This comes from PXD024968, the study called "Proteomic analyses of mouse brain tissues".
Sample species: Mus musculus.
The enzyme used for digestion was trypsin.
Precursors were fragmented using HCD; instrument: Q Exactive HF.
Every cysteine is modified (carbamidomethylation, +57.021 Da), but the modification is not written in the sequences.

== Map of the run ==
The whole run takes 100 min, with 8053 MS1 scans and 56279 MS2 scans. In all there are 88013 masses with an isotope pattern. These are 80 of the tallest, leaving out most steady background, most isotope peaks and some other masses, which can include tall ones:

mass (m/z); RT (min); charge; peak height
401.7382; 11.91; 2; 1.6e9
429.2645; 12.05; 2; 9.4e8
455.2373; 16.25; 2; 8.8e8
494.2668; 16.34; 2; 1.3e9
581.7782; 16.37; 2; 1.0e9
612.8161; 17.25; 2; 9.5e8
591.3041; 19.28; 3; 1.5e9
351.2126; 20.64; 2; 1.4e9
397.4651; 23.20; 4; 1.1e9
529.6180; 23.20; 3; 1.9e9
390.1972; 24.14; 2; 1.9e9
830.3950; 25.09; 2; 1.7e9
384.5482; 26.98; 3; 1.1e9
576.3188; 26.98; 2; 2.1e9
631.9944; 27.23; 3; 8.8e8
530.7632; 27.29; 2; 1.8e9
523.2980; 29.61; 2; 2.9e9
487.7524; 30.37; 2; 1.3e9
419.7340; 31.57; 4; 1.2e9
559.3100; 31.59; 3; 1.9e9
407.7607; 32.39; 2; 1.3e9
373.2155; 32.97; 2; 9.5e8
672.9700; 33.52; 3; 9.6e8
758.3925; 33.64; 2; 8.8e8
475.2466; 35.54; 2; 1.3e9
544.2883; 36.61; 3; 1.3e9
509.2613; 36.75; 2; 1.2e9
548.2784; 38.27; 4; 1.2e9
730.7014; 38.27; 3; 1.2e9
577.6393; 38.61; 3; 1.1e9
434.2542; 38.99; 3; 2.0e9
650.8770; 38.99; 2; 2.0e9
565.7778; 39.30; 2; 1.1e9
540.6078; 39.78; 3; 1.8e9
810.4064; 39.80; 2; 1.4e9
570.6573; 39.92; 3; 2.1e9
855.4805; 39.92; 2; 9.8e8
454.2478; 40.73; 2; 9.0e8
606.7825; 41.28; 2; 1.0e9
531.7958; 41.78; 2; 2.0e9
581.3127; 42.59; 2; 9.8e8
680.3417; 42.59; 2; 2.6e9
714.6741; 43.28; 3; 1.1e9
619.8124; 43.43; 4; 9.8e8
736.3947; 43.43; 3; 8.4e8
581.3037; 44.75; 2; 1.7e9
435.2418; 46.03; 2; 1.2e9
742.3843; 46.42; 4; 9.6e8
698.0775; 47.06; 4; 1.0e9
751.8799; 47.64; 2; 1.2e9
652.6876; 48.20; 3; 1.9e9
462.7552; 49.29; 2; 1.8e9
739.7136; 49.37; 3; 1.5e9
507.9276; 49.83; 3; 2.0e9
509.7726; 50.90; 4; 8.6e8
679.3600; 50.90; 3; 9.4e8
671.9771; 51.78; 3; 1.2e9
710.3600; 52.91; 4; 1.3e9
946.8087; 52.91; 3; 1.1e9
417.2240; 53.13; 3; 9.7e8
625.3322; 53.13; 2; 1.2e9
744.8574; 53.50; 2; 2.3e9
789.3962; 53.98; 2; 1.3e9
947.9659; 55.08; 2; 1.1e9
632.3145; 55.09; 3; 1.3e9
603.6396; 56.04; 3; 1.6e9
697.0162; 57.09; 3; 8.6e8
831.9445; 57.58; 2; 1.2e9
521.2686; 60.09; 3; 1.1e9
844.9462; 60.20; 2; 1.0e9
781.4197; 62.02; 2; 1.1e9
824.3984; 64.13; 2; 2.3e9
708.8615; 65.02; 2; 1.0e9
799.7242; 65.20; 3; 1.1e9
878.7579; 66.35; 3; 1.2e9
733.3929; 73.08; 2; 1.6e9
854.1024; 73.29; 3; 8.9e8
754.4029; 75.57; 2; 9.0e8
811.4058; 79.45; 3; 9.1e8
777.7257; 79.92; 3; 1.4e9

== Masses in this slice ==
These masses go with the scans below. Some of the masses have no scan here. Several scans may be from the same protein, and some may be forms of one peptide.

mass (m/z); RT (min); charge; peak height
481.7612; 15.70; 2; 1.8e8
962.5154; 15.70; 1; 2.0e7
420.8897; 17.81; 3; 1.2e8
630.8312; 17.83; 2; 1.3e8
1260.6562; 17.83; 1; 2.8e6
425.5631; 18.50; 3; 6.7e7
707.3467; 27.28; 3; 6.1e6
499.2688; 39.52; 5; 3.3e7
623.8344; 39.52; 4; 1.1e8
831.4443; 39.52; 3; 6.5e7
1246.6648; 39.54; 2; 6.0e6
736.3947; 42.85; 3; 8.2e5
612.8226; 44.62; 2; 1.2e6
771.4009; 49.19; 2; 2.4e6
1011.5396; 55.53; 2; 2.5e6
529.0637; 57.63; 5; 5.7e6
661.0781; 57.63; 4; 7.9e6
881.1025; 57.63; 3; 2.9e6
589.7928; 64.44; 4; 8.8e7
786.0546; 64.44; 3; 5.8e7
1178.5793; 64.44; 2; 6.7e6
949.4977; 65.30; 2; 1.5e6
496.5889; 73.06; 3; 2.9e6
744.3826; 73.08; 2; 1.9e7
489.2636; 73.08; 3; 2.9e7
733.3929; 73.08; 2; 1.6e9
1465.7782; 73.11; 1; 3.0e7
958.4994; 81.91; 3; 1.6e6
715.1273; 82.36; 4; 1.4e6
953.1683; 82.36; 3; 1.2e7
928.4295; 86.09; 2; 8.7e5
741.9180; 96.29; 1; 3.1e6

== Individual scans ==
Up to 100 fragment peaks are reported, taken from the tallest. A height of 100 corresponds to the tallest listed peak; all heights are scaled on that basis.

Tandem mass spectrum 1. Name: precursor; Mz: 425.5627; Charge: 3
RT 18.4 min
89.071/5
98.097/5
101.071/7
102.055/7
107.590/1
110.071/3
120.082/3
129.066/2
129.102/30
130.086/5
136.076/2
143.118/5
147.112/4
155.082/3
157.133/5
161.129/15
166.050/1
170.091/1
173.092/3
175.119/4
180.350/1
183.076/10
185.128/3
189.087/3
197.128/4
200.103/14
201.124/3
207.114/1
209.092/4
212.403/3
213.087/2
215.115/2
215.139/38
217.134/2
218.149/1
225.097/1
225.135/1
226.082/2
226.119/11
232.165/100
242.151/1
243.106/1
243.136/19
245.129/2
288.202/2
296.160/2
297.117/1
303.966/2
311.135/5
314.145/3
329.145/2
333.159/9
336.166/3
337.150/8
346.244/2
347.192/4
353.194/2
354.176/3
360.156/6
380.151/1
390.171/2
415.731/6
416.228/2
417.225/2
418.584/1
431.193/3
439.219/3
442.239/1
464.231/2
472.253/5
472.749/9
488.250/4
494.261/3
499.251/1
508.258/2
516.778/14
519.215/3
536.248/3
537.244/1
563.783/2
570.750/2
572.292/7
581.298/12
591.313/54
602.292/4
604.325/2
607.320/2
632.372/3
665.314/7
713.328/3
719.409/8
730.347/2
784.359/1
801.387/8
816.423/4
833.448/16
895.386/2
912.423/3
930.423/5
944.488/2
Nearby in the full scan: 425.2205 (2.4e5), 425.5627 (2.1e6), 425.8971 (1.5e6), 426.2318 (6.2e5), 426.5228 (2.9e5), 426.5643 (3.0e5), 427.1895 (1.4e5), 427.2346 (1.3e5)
Marked peaks: no ion series assigned
Top candidate: unknown

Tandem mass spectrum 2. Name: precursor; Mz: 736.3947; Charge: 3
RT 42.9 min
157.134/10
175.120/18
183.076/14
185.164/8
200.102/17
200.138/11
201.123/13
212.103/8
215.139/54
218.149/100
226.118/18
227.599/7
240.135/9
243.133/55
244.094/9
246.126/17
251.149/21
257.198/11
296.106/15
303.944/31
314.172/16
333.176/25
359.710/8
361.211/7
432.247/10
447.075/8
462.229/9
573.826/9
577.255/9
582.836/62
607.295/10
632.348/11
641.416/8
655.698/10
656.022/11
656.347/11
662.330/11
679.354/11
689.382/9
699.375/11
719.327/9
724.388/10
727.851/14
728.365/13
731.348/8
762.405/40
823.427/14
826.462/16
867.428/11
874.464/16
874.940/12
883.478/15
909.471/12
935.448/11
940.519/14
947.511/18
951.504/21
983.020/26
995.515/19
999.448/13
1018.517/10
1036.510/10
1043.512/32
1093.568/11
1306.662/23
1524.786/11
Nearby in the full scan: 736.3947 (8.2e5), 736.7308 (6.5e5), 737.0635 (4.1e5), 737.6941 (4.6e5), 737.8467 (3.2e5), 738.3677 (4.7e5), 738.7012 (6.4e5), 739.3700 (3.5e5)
Marked peaks: y2 +AK 218.149; y3 +D 333.176; y4 +V 432.247; y9 951.504; y11++ +AK[Methyl] 582.836; y14++ +PFD 762.405; y15++ +K 826.462; y16++ +N 883.478; y17++ +Q 947.511; y18++ +A 983.020; b2 +IE 243.133; b3 +A 314.172; b9 1043.512; b18++ 995.515; y2-H2O 200.138; y2-NH3 201.123; y11-H2O++ 573.826; y16-H2O++ 874.464; a2 215.139; int. AQ 200.102
Top candidate: IEAQNKPFDAK[Methyl]SSVFVVDAK
Posterior probability: 85%
Also possible: another sequence or form, probability 15%

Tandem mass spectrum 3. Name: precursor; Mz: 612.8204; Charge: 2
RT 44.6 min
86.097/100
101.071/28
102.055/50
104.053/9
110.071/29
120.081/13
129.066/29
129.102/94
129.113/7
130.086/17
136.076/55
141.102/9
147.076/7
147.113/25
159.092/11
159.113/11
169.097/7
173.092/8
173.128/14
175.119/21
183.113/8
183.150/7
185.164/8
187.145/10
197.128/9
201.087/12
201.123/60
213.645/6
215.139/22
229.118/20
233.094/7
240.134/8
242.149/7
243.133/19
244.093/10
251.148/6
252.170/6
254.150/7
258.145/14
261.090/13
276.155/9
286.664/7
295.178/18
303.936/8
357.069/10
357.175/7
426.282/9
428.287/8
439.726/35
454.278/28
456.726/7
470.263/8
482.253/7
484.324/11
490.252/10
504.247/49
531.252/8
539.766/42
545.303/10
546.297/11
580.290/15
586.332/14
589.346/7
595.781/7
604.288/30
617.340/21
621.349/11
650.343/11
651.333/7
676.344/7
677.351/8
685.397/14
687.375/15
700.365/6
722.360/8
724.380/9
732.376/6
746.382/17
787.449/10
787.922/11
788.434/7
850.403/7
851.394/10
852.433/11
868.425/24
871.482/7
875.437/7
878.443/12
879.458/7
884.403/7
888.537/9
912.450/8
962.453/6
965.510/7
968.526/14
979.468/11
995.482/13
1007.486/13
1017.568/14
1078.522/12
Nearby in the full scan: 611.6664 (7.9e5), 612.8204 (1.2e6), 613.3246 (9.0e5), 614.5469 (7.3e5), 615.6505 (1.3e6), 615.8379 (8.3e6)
Marked peaks: y1 +K 147.113; b7 878.443; b7++ 439.726; b8 +E 1007.486; b8++ 504.247; b9 +A 1078.522; b9++ 539.766; y1-H2O 129.102; y1-NH3 130.086; y2-NH3 201.123; b2-NH3 240.134; b9-NH3++ 531.252; int. ELN 357.175; imm(L/I) 86.097; imm(Q) 101.071; imm(E) 102.055; imm(H) 110.071
Top candidate: KQQHELNEAK
Posterior probability: 90%

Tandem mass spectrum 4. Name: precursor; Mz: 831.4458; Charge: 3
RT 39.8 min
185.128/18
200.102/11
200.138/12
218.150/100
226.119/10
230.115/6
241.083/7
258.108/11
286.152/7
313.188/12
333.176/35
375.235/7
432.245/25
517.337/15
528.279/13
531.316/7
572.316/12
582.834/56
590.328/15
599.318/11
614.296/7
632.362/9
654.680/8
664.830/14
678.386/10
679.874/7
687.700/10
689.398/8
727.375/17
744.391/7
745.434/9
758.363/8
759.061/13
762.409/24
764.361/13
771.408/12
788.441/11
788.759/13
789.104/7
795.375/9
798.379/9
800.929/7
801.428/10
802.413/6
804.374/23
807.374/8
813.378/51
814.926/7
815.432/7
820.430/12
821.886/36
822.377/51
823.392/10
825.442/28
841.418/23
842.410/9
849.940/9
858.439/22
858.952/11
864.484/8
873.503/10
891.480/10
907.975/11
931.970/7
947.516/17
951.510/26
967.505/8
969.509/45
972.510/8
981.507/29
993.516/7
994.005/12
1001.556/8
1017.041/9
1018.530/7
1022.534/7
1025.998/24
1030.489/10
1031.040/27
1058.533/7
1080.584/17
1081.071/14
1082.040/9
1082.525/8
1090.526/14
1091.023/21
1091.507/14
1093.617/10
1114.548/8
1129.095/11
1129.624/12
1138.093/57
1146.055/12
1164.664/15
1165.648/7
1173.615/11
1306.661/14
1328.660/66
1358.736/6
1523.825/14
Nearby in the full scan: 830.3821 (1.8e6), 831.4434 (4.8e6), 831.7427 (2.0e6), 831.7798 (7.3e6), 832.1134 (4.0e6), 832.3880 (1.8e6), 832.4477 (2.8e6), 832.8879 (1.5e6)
Relative to scan 2, this peptide measures about 285.15 Da heavier. Shared peaks include scan 2's y2, y3, y4, y9, y11++, y14++ and y17++. Shifted by that mass, divided by the ion's charge: scan 2's b2 to 528.279 (b4 here), b3 to 599.318 (b5 here), b9 to 1328.660 (b11 here), b18++ to 1138.093 (b20++ here).
Marked peaks: y2 +AK 218.150; y3 +D 333.176; y4 +V 432.245; y5 +V 531.316; y6 +F 678.386; y8 +SV 864.484; y9 +S 951.510; y10 +K[Methyl] 1093.617; y11 +A 1164.664; y11++ 582.834; y14 +PFD 1523.825; y14++ 762.409; y17++ +QNK 947.516; b2 +ER 286.152; b4 +IE 528.279; b5 +A 599.318; b6 +Q 727.375; b7 +N 841.418; b8 +K 969.509; b11 +PFD 1328.660; b11++ 664.830; b13++ +AK[Methyl] 771.408; b14++ +S 814.926; b15++ +S 858.439; b16++ +V 907.975; b17++ +F 981.507; b18++ +V 1031.040; b19++ +V 1080.584; b20++ +D 1138.093; b21++ +A 1173.615; y2-H2O 200.138; b15-NH3++ 849.940; b17-H2O++ 972.510; b18-NH3++ 1022.534; b20-H2O++ 1129.095; parent-H2O+++ 825.442; int. AQ 200.102; b14++ 13C 815.432
Top candidate: ERIEAQNKPFDAK[Methyl]SSVFVVDAK
Posterior probability: 85%
Also possible: another sequence or form, probability 15%

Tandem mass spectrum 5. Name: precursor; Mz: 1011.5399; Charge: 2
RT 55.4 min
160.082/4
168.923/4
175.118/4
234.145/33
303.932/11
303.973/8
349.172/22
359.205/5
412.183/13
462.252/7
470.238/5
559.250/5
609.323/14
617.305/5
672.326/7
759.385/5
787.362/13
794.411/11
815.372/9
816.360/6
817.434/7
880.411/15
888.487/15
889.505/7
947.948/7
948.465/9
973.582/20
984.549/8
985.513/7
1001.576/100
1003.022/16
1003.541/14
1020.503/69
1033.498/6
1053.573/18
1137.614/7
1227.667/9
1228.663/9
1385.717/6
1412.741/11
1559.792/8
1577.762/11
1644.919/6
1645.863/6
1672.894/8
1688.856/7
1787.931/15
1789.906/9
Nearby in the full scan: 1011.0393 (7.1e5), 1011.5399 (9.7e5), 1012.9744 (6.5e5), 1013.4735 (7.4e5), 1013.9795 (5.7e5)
Marked peaks: y2 +SK 234.145; y3 +D 349.172; y4 +I 462.252; y5 +F 609.323; y7 +GQ 794.411; y9 +PE 1020.503; b8 889.505; b11 +IPE 1228.663; b9-H2O 984.549; parent-NH3++ 1003.022; int. PEGQ 412.183; int. PEGQF 559.250
Top candidate: YRILNASAIPEGQFIDSK
Posterior probability: 90%

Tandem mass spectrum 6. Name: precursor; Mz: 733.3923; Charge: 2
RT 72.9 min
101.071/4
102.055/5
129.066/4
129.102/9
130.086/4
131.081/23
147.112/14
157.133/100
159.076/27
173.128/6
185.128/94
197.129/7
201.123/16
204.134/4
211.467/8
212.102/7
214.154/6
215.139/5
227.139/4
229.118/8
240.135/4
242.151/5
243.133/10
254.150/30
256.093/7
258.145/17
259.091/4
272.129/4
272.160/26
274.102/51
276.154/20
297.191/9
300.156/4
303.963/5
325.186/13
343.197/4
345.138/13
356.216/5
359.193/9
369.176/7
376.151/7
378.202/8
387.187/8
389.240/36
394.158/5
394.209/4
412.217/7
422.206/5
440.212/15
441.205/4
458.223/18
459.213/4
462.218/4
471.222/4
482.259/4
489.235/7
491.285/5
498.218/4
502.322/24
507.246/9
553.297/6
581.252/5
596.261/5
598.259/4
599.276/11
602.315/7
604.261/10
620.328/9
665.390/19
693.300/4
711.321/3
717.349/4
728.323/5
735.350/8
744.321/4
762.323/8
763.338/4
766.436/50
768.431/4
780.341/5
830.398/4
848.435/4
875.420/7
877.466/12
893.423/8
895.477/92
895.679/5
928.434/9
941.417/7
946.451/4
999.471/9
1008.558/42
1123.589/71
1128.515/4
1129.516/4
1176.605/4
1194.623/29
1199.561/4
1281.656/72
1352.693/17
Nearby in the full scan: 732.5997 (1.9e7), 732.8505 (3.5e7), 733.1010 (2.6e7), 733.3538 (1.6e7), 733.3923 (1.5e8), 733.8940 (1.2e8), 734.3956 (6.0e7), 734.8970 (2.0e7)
Marked peaks: y1 +K 147.112; y2 +E 276.154; y3 +L 389.240; y4 +L 502.322; y5 +Y 665.390; y6 +T 766.436; y7 +E 895.477; y8 +I 1008.558; y9 +D 1123.589; y10 +A 1194.623; y11 +S 1281.656; y12 +A 1352.693; b2 +LA 185.128; b3 +S 272.160; b4 +A 343.197; b5 +D 458.223; y1-H2O 129.102; y1-NH3 130.086; y2-H2O 258.145; y7-H2O 877.466; y10-H2O 1176.605; b3-H2O 254.150; b4-H2O 325.186; b5-H2O 440.212; b6-H2O 553.297; b9-H2O 946.451; a2 157.133; int. AS-CO 131.081; int. AS 159.076; int. DI-CO 201.123; int. IE-CO 215.139; int. DI 229.118; int. IE 243.133; int. SAD-H2O 256.093; int. SAD 274.102; int. ADI 300.156; int. ASAD 345.138; int. LLE 356.216; int. ETY-H2O 376.151; int. TYL 378.202; int. SADI 387.187; int. ETY 394.158; int. TYLL 491.285; int. IETY 507.246; imm(E) 102.055
Top candidate: LASADIETYLLEK
Posterior probability: 99%

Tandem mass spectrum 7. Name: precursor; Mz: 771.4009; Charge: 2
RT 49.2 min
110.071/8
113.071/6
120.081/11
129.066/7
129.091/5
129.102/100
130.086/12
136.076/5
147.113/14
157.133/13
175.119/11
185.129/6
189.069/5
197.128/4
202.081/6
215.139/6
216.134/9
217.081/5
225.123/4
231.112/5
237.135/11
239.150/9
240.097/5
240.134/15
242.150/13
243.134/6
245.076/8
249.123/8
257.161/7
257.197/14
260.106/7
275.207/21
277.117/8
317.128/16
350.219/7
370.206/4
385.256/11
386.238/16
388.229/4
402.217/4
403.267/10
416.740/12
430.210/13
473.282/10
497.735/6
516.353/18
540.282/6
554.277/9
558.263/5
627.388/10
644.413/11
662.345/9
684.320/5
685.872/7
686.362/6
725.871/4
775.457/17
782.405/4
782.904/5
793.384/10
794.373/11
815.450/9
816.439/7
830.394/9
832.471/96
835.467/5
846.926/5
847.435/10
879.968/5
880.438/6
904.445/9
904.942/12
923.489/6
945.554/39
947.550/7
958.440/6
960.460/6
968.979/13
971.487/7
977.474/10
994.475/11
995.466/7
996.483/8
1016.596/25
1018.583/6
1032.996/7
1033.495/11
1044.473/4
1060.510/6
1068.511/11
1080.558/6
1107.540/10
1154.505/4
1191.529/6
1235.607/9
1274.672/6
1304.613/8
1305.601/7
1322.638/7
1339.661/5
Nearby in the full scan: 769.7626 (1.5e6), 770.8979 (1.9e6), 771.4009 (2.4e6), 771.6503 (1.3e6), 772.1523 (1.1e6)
Marked peaks: no ion series assigned
Top candidate: no confident match

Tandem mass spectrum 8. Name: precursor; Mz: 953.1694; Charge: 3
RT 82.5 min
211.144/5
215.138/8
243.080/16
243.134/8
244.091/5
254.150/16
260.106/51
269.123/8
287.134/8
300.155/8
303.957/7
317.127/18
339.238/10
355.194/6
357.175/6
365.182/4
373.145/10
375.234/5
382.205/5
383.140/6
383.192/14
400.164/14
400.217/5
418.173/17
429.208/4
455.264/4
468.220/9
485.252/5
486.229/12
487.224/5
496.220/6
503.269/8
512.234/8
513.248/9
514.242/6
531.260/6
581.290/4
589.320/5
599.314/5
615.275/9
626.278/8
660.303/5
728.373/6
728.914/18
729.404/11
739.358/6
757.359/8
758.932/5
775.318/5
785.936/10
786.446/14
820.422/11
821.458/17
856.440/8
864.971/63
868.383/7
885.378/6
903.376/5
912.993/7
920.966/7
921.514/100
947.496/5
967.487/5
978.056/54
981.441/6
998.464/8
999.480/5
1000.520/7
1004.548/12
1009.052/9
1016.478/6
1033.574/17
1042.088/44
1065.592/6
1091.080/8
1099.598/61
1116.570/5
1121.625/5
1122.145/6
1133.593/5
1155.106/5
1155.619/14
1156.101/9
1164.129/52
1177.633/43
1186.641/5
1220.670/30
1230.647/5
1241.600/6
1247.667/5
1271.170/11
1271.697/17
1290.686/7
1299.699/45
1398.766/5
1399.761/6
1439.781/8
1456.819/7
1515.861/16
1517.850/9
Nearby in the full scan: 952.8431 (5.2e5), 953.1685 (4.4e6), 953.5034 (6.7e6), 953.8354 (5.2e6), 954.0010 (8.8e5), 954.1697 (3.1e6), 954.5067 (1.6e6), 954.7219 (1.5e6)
Marked peaks: y3 +TVR 375.234; y16++ 864.971; y17++ +I 921.514; y18++ +I 978.056; y19++ +Q 1042.088; y20++ +D 1099.598; y21++ +E 1164.129; y22++ +L 1220.670; y23++ +T 1271.170; y24++ +G 1299.699; b2 +MQ 260.106; b3 +G 317.127; b4 +T 418.173; b5 +L 531.260; b6 +E 660.303; b7 +D 775.318; b8 +Q 903.376; b9 +I 1016.478; y13-NH3 1398.766; y17-NH3++ 912.993; y19-NH3++ 1033.574; y20-NH3++ 1091.080; y21-H2O++ 1155.106; y21-NH3++ 1155.619; y24-H2O++ 1290.686; b2-NH3 243.080; b4-H2O 400.164; b5-H2O 513.248; b8-H2O 885.378; b9-H2O 998.464; parent-NH3+++ 947.496; int. PL 211.144; int. TL 215.138; int. LE 243.134; int. DQ 244.091; int. QGT-H2O 269.123; int. QGT 287.134; int. DQI 357.175; int. QGTL 400.217; y13-NH3 13C 1399.761
Top candidate: MQGTLEDQIIQANPLLEAFGNAKTVR
Posterior probability: 90%

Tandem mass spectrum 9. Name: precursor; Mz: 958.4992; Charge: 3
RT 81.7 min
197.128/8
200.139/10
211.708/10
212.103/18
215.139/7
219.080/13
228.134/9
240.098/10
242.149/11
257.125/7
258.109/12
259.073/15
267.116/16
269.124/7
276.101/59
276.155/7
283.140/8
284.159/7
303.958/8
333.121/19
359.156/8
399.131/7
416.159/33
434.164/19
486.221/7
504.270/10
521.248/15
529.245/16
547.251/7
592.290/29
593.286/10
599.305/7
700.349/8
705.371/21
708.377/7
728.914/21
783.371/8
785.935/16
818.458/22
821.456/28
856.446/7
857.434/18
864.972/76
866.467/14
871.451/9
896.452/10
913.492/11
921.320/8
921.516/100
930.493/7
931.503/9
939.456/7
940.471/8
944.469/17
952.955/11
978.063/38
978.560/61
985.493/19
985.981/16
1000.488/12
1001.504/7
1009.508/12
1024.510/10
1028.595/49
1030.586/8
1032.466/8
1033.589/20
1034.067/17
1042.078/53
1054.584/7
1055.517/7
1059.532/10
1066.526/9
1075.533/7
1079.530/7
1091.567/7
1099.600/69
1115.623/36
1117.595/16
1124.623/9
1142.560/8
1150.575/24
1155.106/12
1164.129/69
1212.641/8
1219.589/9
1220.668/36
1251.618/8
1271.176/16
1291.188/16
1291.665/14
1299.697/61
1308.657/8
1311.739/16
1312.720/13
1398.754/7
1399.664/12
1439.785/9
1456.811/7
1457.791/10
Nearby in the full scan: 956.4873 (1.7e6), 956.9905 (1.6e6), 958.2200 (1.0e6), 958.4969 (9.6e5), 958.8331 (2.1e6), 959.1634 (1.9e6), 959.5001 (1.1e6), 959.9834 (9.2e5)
Against scan 8, this peptide measures about 15.99 Da heavier. Recurring here: that scan's y17++, y18++, y19++, y20++, y21++, y22++, y23++ and y24++. Shifted by that mass: that scan's b2 to 276.101, b3 to 333.121, b4 to 434.164, b5 to 547.251, b9 to 1032.466.
Marked peaks: y16++ 864.972; y17++ +I 921.516; y18++ +I 978.063; y19++ +Q 1042.078; y20++ +D 1099.600; y21++ +E 1164.129; y22++ +L 1220.668; y23++ +T 1271.176; y24++ +G 1299.697; b2 +M[Oxidation]Q 276.101; b3 +G 333.121; b4 +T 434.164; b5 +L 547.251; b9 1032.466; y10-NH3 1075.533; y13-NH3 1398.754; y16-NH3++ 856.446; y19-NH3++ 1033.589; y21-H2O++ 1155.106; y24-NH3++ 1291.188; b2-CH4SO 212.103; b2-NH3 259.073; b3-CH4SO 269.124; b4-H2O 416.159; b5-H2O 529.245; b24-H2O++ 1291.665; int. TL-H2O 197.128; int. AK 200.139; int. TL 215.139; int. QI 242.149; int. ANP 283.140; int. LEDQ 486.221; y18++ 13C 978.560
Top candidate: M[Oxidation]QGTLEDQIIQANPLLEAFGNAKTVR
Posterior probability: 90%

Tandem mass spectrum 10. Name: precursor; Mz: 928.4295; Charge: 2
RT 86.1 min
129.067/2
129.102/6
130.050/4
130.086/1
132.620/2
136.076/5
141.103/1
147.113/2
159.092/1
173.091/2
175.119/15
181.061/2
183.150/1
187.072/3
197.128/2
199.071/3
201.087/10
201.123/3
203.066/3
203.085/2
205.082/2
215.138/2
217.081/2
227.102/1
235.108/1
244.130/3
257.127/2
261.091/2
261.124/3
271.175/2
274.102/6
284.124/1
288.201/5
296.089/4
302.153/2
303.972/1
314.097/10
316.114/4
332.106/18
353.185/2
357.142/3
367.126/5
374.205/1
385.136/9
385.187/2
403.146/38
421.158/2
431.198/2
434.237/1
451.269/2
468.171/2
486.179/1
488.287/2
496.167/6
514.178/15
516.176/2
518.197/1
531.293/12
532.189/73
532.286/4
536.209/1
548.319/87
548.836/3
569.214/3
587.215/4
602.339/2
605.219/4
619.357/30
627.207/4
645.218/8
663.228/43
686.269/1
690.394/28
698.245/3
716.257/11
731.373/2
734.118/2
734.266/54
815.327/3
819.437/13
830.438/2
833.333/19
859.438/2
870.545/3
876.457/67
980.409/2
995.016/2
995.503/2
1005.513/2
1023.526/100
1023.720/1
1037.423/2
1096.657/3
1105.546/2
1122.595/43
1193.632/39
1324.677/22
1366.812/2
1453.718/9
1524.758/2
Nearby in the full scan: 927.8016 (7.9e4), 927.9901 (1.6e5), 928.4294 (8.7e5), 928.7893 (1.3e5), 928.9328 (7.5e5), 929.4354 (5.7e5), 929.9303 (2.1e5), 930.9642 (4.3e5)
Marked peaks: y1 +R 175.119; y2 +L 288.201; y3 +Y 451.269; y4 +P 548.319; y5 +A 619.357; y6 +A 690.394; y7 +E 819.437; y8 +G 876.457; y9 +F 1023.526; y10 +V 1122.595; y11 +A 1193.632; y12 +M 1324.677; y13 +E 1453.718; y14 +A 1524.758; b1 +[Acetyl]-S 130.050; b2 +S 217.081; b3 +D 332.106; b4 +A 403.146; b5 +E 532.189; b6 +M 663.228; b7 +A 734.266; b8 +V 833.333; b9 +F 980.409; b10 +G 1037.423; y2-NH3 271.175; y3-NH3 434.237; y4-NH3 531.293; y8-NH3 859.438; y9-H2O 1005.513; b2-H2O 199.071; b3-H2O 314.097; b4-H2O 385.136; b5-H2O 514.178; b6-H2O 645.218; b7-H2O 716.257; b8-H2O 815.327; int. AE-CO 173.091; int. DA 187.072; int. AE 201.087; int. SD 203.066; int. MA 203.085; int. EM 261.091; int. PY 261.124; int. SDA 274.102; int. MAV 302.153; int. DAE 316.114; int. PYL 374.205; int. EMAV 431.198; imm(Y) 136.076
Top candidate: [Acetyl]-SSDAEMAVFGEAAPYLR
Posterior probability: 99%

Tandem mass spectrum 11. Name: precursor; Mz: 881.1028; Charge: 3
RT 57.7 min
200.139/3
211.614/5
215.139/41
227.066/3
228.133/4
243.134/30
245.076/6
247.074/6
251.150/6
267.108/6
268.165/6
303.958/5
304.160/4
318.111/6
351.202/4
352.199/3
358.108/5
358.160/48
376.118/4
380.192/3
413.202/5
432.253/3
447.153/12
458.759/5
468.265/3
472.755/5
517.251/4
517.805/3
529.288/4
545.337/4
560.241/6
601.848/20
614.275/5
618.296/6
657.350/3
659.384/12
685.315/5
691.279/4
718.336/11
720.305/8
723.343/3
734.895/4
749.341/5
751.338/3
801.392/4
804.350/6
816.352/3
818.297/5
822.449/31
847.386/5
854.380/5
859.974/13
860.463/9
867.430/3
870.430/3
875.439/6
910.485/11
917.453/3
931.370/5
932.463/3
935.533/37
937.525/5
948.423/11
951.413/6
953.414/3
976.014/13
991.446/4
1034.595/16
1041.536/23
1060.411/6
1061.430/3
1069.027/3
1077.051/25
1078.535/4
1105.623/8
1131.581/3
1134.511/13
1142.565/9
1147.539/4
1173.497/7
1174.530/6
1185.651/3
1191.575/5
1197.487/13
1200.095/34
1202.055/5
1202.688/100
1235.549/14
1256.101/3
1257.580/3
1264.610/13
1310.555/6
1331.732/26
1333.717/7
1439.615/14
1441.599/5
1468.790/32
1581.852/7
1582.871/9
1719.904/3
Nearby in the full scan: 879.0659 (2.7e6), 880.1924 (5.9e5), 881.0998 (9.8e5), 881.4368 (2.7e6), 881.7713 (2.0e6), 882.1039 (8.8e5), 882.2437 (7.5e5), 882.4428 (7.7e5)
Marked peaks: y2 +ER 304.160; y3 +K 432.253; y4 +L 545.337; y5 +N 659.384; y6 +Y 822.449; y7 +L 935.533; y7++ 468.265; y8 +V 1034.595; y8++ 517.805; y9 +A 1105.623; y10 +P 1202.688; y10++ 601.848; y11 +E 1331.732; y12 +H 1468.790; y12++ 734.895; y13 +L 1581.852; y14++ +H 859.974; y15++ +T 910.485; y16++ +M 976.014; y17++ +M 1041.536; y18++ +A 1077.051; y19++ +M 1142.565; y20++ +D 1200.095; y21++ +E 1264.610; b2 +IE 243.134; b3 +D 358.160; b5 +MA 560.241; b6 +M 691.279; b9 +MTH 1060.411; b10 +L 1173.497; b11 +H 1310.555; b12 +E 1439.615; b12++ 720.305; b14++ +PA 804.350; y10-NH3 1185.651; y20-NH3++ 1191.575; y21-NH3++ 1256.101; a2 215.139; parent-NH3+++ 875.439; int. NL-CO 200.139; int. ED-H2O 227.066; int. NL 228.133; int. ED 245.076; int. DM 247.074; int. HL 251.150; int. HE 267.108; int. PAV 268.165; int. DMA 318.111; int. THL 352.199; int. EDM-H2O 358.108; int. EDM 376.118; int. LHE 380.192; int. EDMA 447.153; int. HLHE 517.251
Top candidate: IEDMAMMTHLHEPAVLYNLKER
Posterior probability: 99%

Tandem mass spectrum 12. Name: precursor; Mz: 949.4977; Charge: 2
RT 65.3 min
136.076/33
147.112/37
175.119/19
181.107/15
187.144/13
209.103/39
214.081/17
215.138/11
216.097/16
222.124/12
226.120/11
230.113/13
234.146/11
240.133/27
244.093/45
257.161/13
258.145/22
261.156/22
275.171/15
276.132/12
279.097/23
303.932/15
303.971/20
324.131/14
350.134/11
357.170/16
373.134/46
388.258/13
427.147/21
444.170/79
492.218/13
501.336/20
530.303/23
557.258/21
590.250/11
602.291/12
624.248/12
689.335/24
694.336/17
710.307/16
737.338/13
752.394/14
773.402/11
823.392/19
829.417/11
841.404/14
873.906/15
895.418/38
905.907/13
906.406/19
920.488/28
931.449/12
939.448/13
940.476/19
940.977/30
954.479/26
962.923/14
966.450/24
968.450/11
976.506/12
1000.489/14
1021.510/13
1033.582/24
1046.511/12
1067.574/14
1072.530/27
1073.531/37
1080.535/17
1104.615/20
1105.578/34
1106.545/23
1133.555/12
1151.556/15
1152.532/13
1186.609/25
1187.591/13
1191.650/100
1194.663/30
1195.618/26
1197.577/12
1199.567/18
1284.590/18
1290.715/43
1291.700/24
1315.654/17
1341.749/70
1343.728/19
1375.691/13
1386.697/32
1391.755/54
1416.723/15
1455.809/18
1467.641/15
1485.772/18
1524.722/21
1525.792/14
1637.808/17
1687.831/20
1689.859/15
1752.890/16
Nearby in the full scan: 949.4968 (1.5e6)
Marked peaks: y1 +K 147.112; y2 +N 261.156; y7 920.488; y8 +L 1033.582; y9 +A 1104.615; y10 +S 1191.650; y11 +V 1290.715; y12 +T 1391.755; b14 1524.722; b15 +L 1637.808; b3-H2O 214.081; b6-H2O 590.250; b7-H2O 689.335; parent-H2O++ 940.476; parent-NH3++ 940.977; int. VSA-H2O 240.133; int. VSA 258.145
Top candidate: GSSFQTVSALFRENLNK
Posterior probability: 90%
Looks chimeric with: NEEAIFDSSKYIILQK, charge 2, m/z 949.50; its peaks: b2 244.093; y2 275.171; b3 373.134; y3 388.258; b4 444.170; y4 501.336; b5 557.258; y10 1194.663

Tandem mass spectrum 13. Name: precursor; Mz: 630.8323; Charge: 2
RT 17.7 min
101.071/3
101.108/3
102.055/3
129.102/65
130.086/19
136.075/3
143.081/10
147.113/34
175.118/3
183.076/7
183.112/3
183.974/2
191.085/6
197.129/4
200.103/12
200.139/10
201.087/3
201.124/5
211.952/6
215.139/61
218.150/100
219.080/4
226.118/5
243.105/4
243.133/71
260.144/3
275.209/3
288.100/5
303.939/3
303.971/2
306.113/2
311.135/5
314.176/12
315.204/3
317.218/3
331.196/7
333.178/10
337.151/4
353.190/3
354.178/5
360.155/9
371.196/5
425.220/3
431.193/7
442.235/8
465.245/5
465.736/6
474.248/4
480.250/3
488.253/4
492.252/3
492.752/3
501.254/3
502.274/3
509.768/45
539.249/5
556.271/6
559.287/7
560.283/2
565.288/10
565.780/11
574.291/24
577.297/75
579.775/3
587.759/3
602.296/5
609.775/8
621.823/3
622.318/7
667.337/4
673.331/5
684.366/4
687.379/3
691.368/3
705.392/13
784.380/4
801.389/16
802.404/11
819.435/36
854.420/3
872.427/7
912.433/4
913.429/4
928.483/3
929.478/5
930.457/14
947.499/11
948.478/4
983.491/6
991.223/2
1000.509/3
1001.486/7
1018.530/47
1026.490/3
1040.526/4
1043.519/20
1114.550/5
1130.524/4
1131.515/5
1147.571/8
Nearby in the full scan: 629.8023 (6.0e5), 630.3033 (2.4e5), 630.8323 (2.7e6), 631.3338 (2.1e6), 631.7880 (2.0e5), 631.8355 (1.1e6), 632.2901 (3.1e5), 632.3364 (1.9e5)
Against scan 2, the neutral mass is about 946.51 Da lighter. The peaks in common include that scan's b2, b9, y2 and y3. Moved by the same mass, divided by the ion's charge: that scan's y17++ to 474.248 (y8++ here), y18++ to 509.768 (y9++ here).
Marked peaks: y1 +K 147.113; y2 +A 218.150; y3 +D 333.178; y4 +F 480.250; y5 +P 577.297; y6 +K 705.392; y7 +N 819.435; y8 +Q 947.499; y8++ 474.248; y9 +A 1018.530; y9++ 509.768; y10 +E 1147.571; y10++ 574.291; b2 +IE 243.133; b4 +AQ 442.235; b5 +N 556.271; b6 +K 684.366; b8 +PF 928.483; b9 +D 1043.519; b10 +A 1114.550; y1-H2O 129.102; y1-NH3 130.086; y2-H2O 200.139; y2-NH3 201.124; y5-H2O 559.287; y6-H2O 687.379; y7-NH3 802.404; y8-H2O 929.478; y8-NH3 930.457; y8-H2O++ 465.245; y8-NH3++ 465.736; y9-NH3++ 501.254; y10-H2O++ 565.288; y10-NH3++ 565.780; b5-NH3 539.249; b6-NH3 667.337; b9-NH3 1026.490; a2 215.139; parent-H2O++ 621.823; parent-NH3++ 622.318; int. EA-H2O 183.076; int. AQ 200.103; int. EA 201.087; int. PFD 360.155; int. PFDA 431.193; int. KPFD 488.253; imm(Q) 101.071; imm(K) 101.108; imm(E) 102.055
Top candidate: IEAQNKPFDAK
Posterior probability: 99%

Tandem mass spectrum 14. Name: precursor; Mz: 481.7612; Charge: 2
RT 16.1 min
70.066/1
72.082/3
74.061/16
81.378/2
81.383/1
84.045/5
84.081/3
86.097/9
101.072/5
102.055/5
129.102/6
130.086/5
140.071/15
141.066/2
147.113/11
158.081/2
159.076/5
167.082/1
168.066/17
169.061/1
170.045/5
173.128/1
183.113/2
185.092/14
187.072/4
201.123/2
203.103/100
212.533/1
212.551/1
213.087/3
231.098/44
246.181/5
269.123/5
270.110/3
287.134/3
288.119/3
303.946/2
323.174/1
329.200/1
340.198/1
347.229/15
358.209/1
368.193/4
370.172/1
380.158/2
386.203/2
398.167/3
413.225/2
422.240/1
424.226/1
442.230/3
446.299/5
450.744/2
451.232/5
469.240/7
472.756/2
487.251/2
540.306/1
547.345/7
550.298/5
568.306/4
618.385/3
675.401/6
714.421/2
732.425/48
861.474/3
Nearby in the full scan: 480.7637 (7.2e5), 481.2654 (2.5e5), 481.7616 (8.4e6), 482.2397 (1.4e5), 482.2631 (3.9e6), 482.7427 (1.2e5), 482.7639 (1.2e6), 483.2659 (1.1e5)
Marked peaks: y1 +K 147.113; y2 +V 246.181; y3 +T 347.229; y4 +V 446.299; y5 +T 547.345; y6 +A 618.385; y7 +G 675.401; y8 +G 732.425; y9 +E 861.474; b2 +TE 231.098; b3 +G 288.119; y1-H2O 129.102; y1-NH3 130.086; y7-H2O++ 329.200; y8-H2O 714.421; b2-H2O 213.087; b3-H2O 270.110; b5-H2O 398.167; a1 74.061; a2 203.103; parent-H2O++ 472.756; int. EG-CO 159.076; int. EG-H2O 169.061; int. TV-CO 173.128; int. TV-H2O 183.113; int. EG 187.072; int. TV 201.123; int. GGAT 287.134; imm(V) 72.082; imm(E-H2O) 84.045; imm(K-NH3) 84.081; imm(E) 102.055
Top candidate: TEGGATVTVK
Posterior probability: 99%

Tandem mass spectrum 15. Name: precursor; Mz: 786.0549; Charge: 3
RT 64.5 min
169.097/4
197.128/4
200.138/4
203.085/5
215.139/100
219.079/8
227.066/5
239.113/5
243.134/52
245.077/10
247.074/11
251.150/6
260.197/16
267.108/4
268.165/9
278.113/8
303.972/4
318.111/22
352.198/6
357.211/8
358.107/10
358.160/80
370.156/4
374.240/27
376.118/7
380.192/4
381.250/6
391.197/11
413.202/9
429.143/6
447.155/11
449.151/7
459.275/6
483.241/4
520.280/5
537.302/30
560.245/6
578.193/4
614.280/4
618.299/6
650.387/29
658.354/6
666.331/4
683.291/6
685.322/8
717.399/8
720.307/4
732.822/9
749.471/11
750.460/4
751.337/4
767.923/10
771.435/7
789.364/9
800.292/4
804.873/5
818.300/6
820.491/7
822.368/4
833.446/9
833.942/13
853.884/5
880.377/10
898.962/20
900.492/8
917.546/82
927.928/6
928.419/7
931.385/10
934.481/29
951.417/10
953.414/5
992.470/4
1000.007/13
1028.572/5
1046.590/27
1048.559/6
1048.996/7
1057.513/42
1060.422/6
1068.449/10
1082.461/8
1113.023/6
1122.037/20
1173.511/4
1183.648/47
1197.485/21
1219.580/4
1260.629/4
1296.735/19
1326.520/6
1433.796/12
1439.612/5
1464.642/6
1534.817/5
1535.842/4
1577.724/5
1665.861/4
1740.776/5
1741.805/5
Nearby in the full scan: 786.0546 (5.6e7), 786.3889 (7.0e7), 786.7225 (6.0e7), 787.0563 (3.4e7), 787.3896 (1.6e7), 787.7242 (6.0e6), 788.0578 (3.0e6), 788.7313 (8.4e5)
Against scan 11, the neutral mass is about 285.14 Da lighter. The peaks in common include scan 11's b2, b3, b5, b9, b10, b12 and b12++. Shifted by that mass: that scan's y4 to 260.197 (y2 here), y5 to 374.240 (y3 here), y6 to 537.302 (y4 here), y7 to 650.387 (y5 here), y9 to 820.491 (y7 here).
Marked peaks: y2 +LK 260.197; y3 +N 374.240; y4 +Y 537.302; y5 +L 650.387; y7 +AV 820.491; y8 +P 917.546; y8++ 459.275; y9 +E 1046.590; y10 +H 1183.648; y11 +L 1296.735; y12 +H 1433.796; y12++ 717.399; y13++ +T 767.923; y14 +M 1665.861; y14++ 833.446; y15++ +M 898.962; y16++ +A 934.481; y17++ +M 1000.007; y18++ +D 1057.513; y19++ +E 1122.037; b2 +IE 243.134; b3 +D 358.160; b5 +MA 560.245; b9 1060.422; b10 +L 1173.511; b12 +HE 1439.612; b12++ 720.307; b15++ +PAV 853.884; y3-NH3 357.211; y4-NH3 520.280; y9-H2O 1028.572; y19-H2O++ 1113.023; a2 215.139; int. PA 169.097; int. MA 203.085; int. DM-CO 219.079; int. ED-H2O 227.066; int. TH 239.113; int. ED 245.077; int. DM 247.074; int. HL 251.150; int. HE 267.108; int. PAV 268.165; int. YN 278.113; int. DMA 318.111; int. THL 352.198; int. EDM-H2O 358.107; int. MTH 370.156; int. EDM 376.118; int. LHE 380.192; int. PAVL 381.250; int. LYN 391.197; int. EDMA 447.155; int. DMAM 449.151; int. MTHL 483.241; int. PAVLYN 658.354; y14++ 13C 833.942
Top candidate: IEDMAMMTHLHEPAVLYNLK
Posterior probability: 99%

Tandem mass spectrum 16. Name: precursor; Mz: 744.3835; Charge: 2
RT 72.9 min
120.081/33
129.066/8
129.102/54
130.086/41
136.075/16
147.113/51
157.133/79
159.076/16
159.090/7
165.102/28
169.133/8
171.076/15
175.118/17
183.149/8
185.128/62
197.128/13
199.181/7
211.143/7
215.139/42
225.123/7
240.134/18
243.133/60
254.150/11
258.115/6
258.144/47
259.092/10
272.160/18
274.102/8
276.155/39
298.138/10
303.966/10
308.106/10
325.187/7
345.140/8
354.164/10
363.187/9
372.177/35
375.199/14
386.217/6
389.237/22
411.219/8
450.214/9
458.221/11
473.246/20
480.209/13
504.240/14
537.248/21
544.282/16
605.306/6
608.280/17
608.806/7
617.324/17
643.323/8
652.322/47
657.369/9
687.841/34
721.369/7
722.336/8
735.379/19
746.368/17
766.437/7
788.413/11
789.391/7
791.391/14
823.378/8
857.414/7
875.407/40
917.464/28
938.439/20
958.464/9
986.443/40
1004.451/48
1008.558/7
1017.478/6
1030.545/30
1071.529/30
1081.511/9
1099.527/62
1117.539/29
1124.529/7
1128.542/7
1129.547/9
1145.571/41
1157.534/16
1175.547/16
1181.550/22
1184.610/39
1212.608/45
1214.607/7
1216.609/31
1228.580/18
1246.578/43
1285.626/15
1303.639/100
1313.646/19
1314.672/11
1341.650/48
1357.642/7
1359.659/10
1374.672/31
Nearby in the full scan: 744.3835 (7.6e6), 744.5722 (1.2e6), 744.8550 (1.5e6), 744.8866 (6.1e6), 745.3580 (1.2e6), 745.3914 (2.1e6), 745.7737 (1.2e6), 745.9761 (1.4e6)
Relative to scan 6, this peptide measures about 21.98 Da heavier. The peaks in common include scan 6's b2, b3, b5, y1, y2, y3 and y6. Moved by the same mass: that scan's y7 to 917.464, y8 to 1030.545, y9 to 1145.571, y10 to 1216.609, y11 to 1303.639.
Marked peaks: y1 +K 147.113; y2 +E 276.155; y3 +L 389.237; y6 +TYL 766.437; y7 +E[Cation:Na] 917.464; y8 +I 1030.545; y9 +D 1145.571; y10 +A 1216.609; y10++ 608.806; y11 +S 1303.639; y11++ 652.322; y12 +A 1374.672; y12++ 687.841; b2 +LA 185.128; b3 +S 272.160; b5 +AD 458.221; b7 +IE[Cation:Na] 722.336; b8 +T 823.378; b9 +Y 986.443; b10 +L 1099.527; b11 +L 1212.608; b12 +E 1341.650; y1-H2O 129.102; y1-NH3 130.086; y2-H2O 258.144; y9-NH3 1128.542; y11-H2O 1285.626; y11-H2O++ 643.323; y12-NH3 1357.642; b3-H2O 254.150; b4-H2O 325.187; b10-H2O 1081.511; a2 157.133; a10 1071.529; a11 1184.610; parent-H2O++ 735.379; int. AS 159.076; int. LE-CO 215.139; int. LE-H2O 225.123; int. LE 243.133; int. SAD 274.102; int. ASAD 345.140; imm(Y) 136.075; y9-NH3 13C 1129.547
Top candidate: LASADIETYLLEK plus a sodium ion in place of a proton (+21.982 Da), site not determined
Posterior probability: 90%

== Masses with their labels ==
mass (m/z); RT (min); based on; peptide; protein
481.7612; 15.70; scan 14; TEGGATVTVK; Myh4
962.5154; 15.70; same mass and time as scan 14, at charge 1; TEGGATVTVK; Myh4
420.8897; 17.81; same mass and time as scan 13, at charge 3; IEAQNKPFDAK; Myh4 (or a close relative)
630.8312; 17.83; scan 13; IEAQNKPFDAK; Myh4 (or a close relative)
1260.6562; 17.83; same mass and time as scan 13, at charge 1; IEAQNKPFDAK; Myh4 (or a close relative)
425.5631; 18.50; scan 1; unlabelled; -
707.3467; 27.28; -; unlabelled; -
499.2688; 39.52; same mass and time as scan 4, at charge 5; ERIEAQNKPFDAK[Methyl]SSVFVVDAK; Myh4 (or a close relative)
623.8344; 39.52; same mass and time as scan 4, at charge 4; ERIEAQNKPFDAK[Methyl]SSVFVVDAK; Myh4 (or a close relative)
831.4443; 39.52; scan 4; ERIEAQNKPFDAK[Methyl]SSVFVVDAK; Myh4 (or a close relative)
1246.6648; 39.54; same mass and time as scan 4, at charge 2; ERIEAQNKPFDAK[Methyl]SSVFVVDAK; Myh4 (or a close relative)
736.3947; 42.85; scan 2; IEAQNKPFDAK[Methyl]SSVFVVDAK; Myh4 (or a close relative)
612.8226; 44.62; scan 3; KQQHELNEAK; a variant or close relative of Myh4
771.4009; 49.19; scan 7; unlabelled; -
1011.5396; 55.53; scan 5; YRILNASAIPEGQFIDSK; a variant or close relative of Myh4
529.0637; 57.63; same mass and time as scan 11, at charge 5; IEDMAMMTHLHEPAVLYNLKER; Myh4 (or a close relative)
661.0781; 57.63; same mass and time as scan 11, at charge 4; IEDMAMMTHLHEPAVLYNLKER; Myh4 (or a close relative)
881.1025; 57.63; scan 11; IEDMAMMTHLHEPAVLYNLKER; Myh4 (or a close relative)
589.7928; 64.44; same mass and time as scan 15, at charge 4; IEDMAMMTHLHEPAVLYNLK; Myh4 (or a close relative)
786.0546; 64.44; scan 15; IEDMAMMTHLHEPAVLYNLK; Myh4 (or a close relative)
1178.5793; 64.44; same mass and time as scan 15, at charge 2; IEDMAMMTHLHEPAVLYNLK; Myh4 (or a close relative)
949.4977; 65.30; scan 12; GSSFQTVSALFRENLNK; Myh4 (or a close relative)
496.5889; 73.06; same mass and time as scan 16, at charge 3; LASADIETYLLEK with a sodium ion in place of a proton (+21.982 Da); the site is not settled; Myh4 (or a close relative)
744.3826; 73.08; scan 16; LASADIETYLLEK + a sodium ion in place of a proton (+21.982 Da) (site open); Myh4 (or a close relative)
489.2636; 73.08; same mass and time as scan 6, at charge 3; LASADIETYLLEK; Myh4 (or a close relative)
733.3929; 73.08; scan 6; LASADIETYLLEK; Myh4 (or a close relative)
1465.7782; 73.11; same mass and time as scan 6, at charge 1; LASADIETYLLEK; Myh4 (or a close relative)
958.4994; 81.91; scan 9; M[Oxidation]QGTLEDQIIQANPLLEAFGNAKTVR; a variant or close relative of Myh4
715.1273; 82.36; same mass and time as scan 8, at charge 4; MQGTLEDQIIQANPLLEAFGNAKTVR; a variant or close relative of Myh4
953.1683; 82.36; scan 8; MQGTLEDQIIQANPLLEAFGNAKTVR; a variant or close relative of Myh4
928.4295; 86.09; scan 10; [Acetyl]-SSDAEMAVFGEAAPYLR; Myh4 (or a close relative)
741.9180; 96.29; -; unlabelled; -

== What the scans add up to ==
- Scans 2, 3, 4, 5, 6, 8, 9, 10, 11, 12, 13, 14, 15 and 16: 12 peptides of Myosin-4 (Myh4, Q5SX39) or of its close relatives.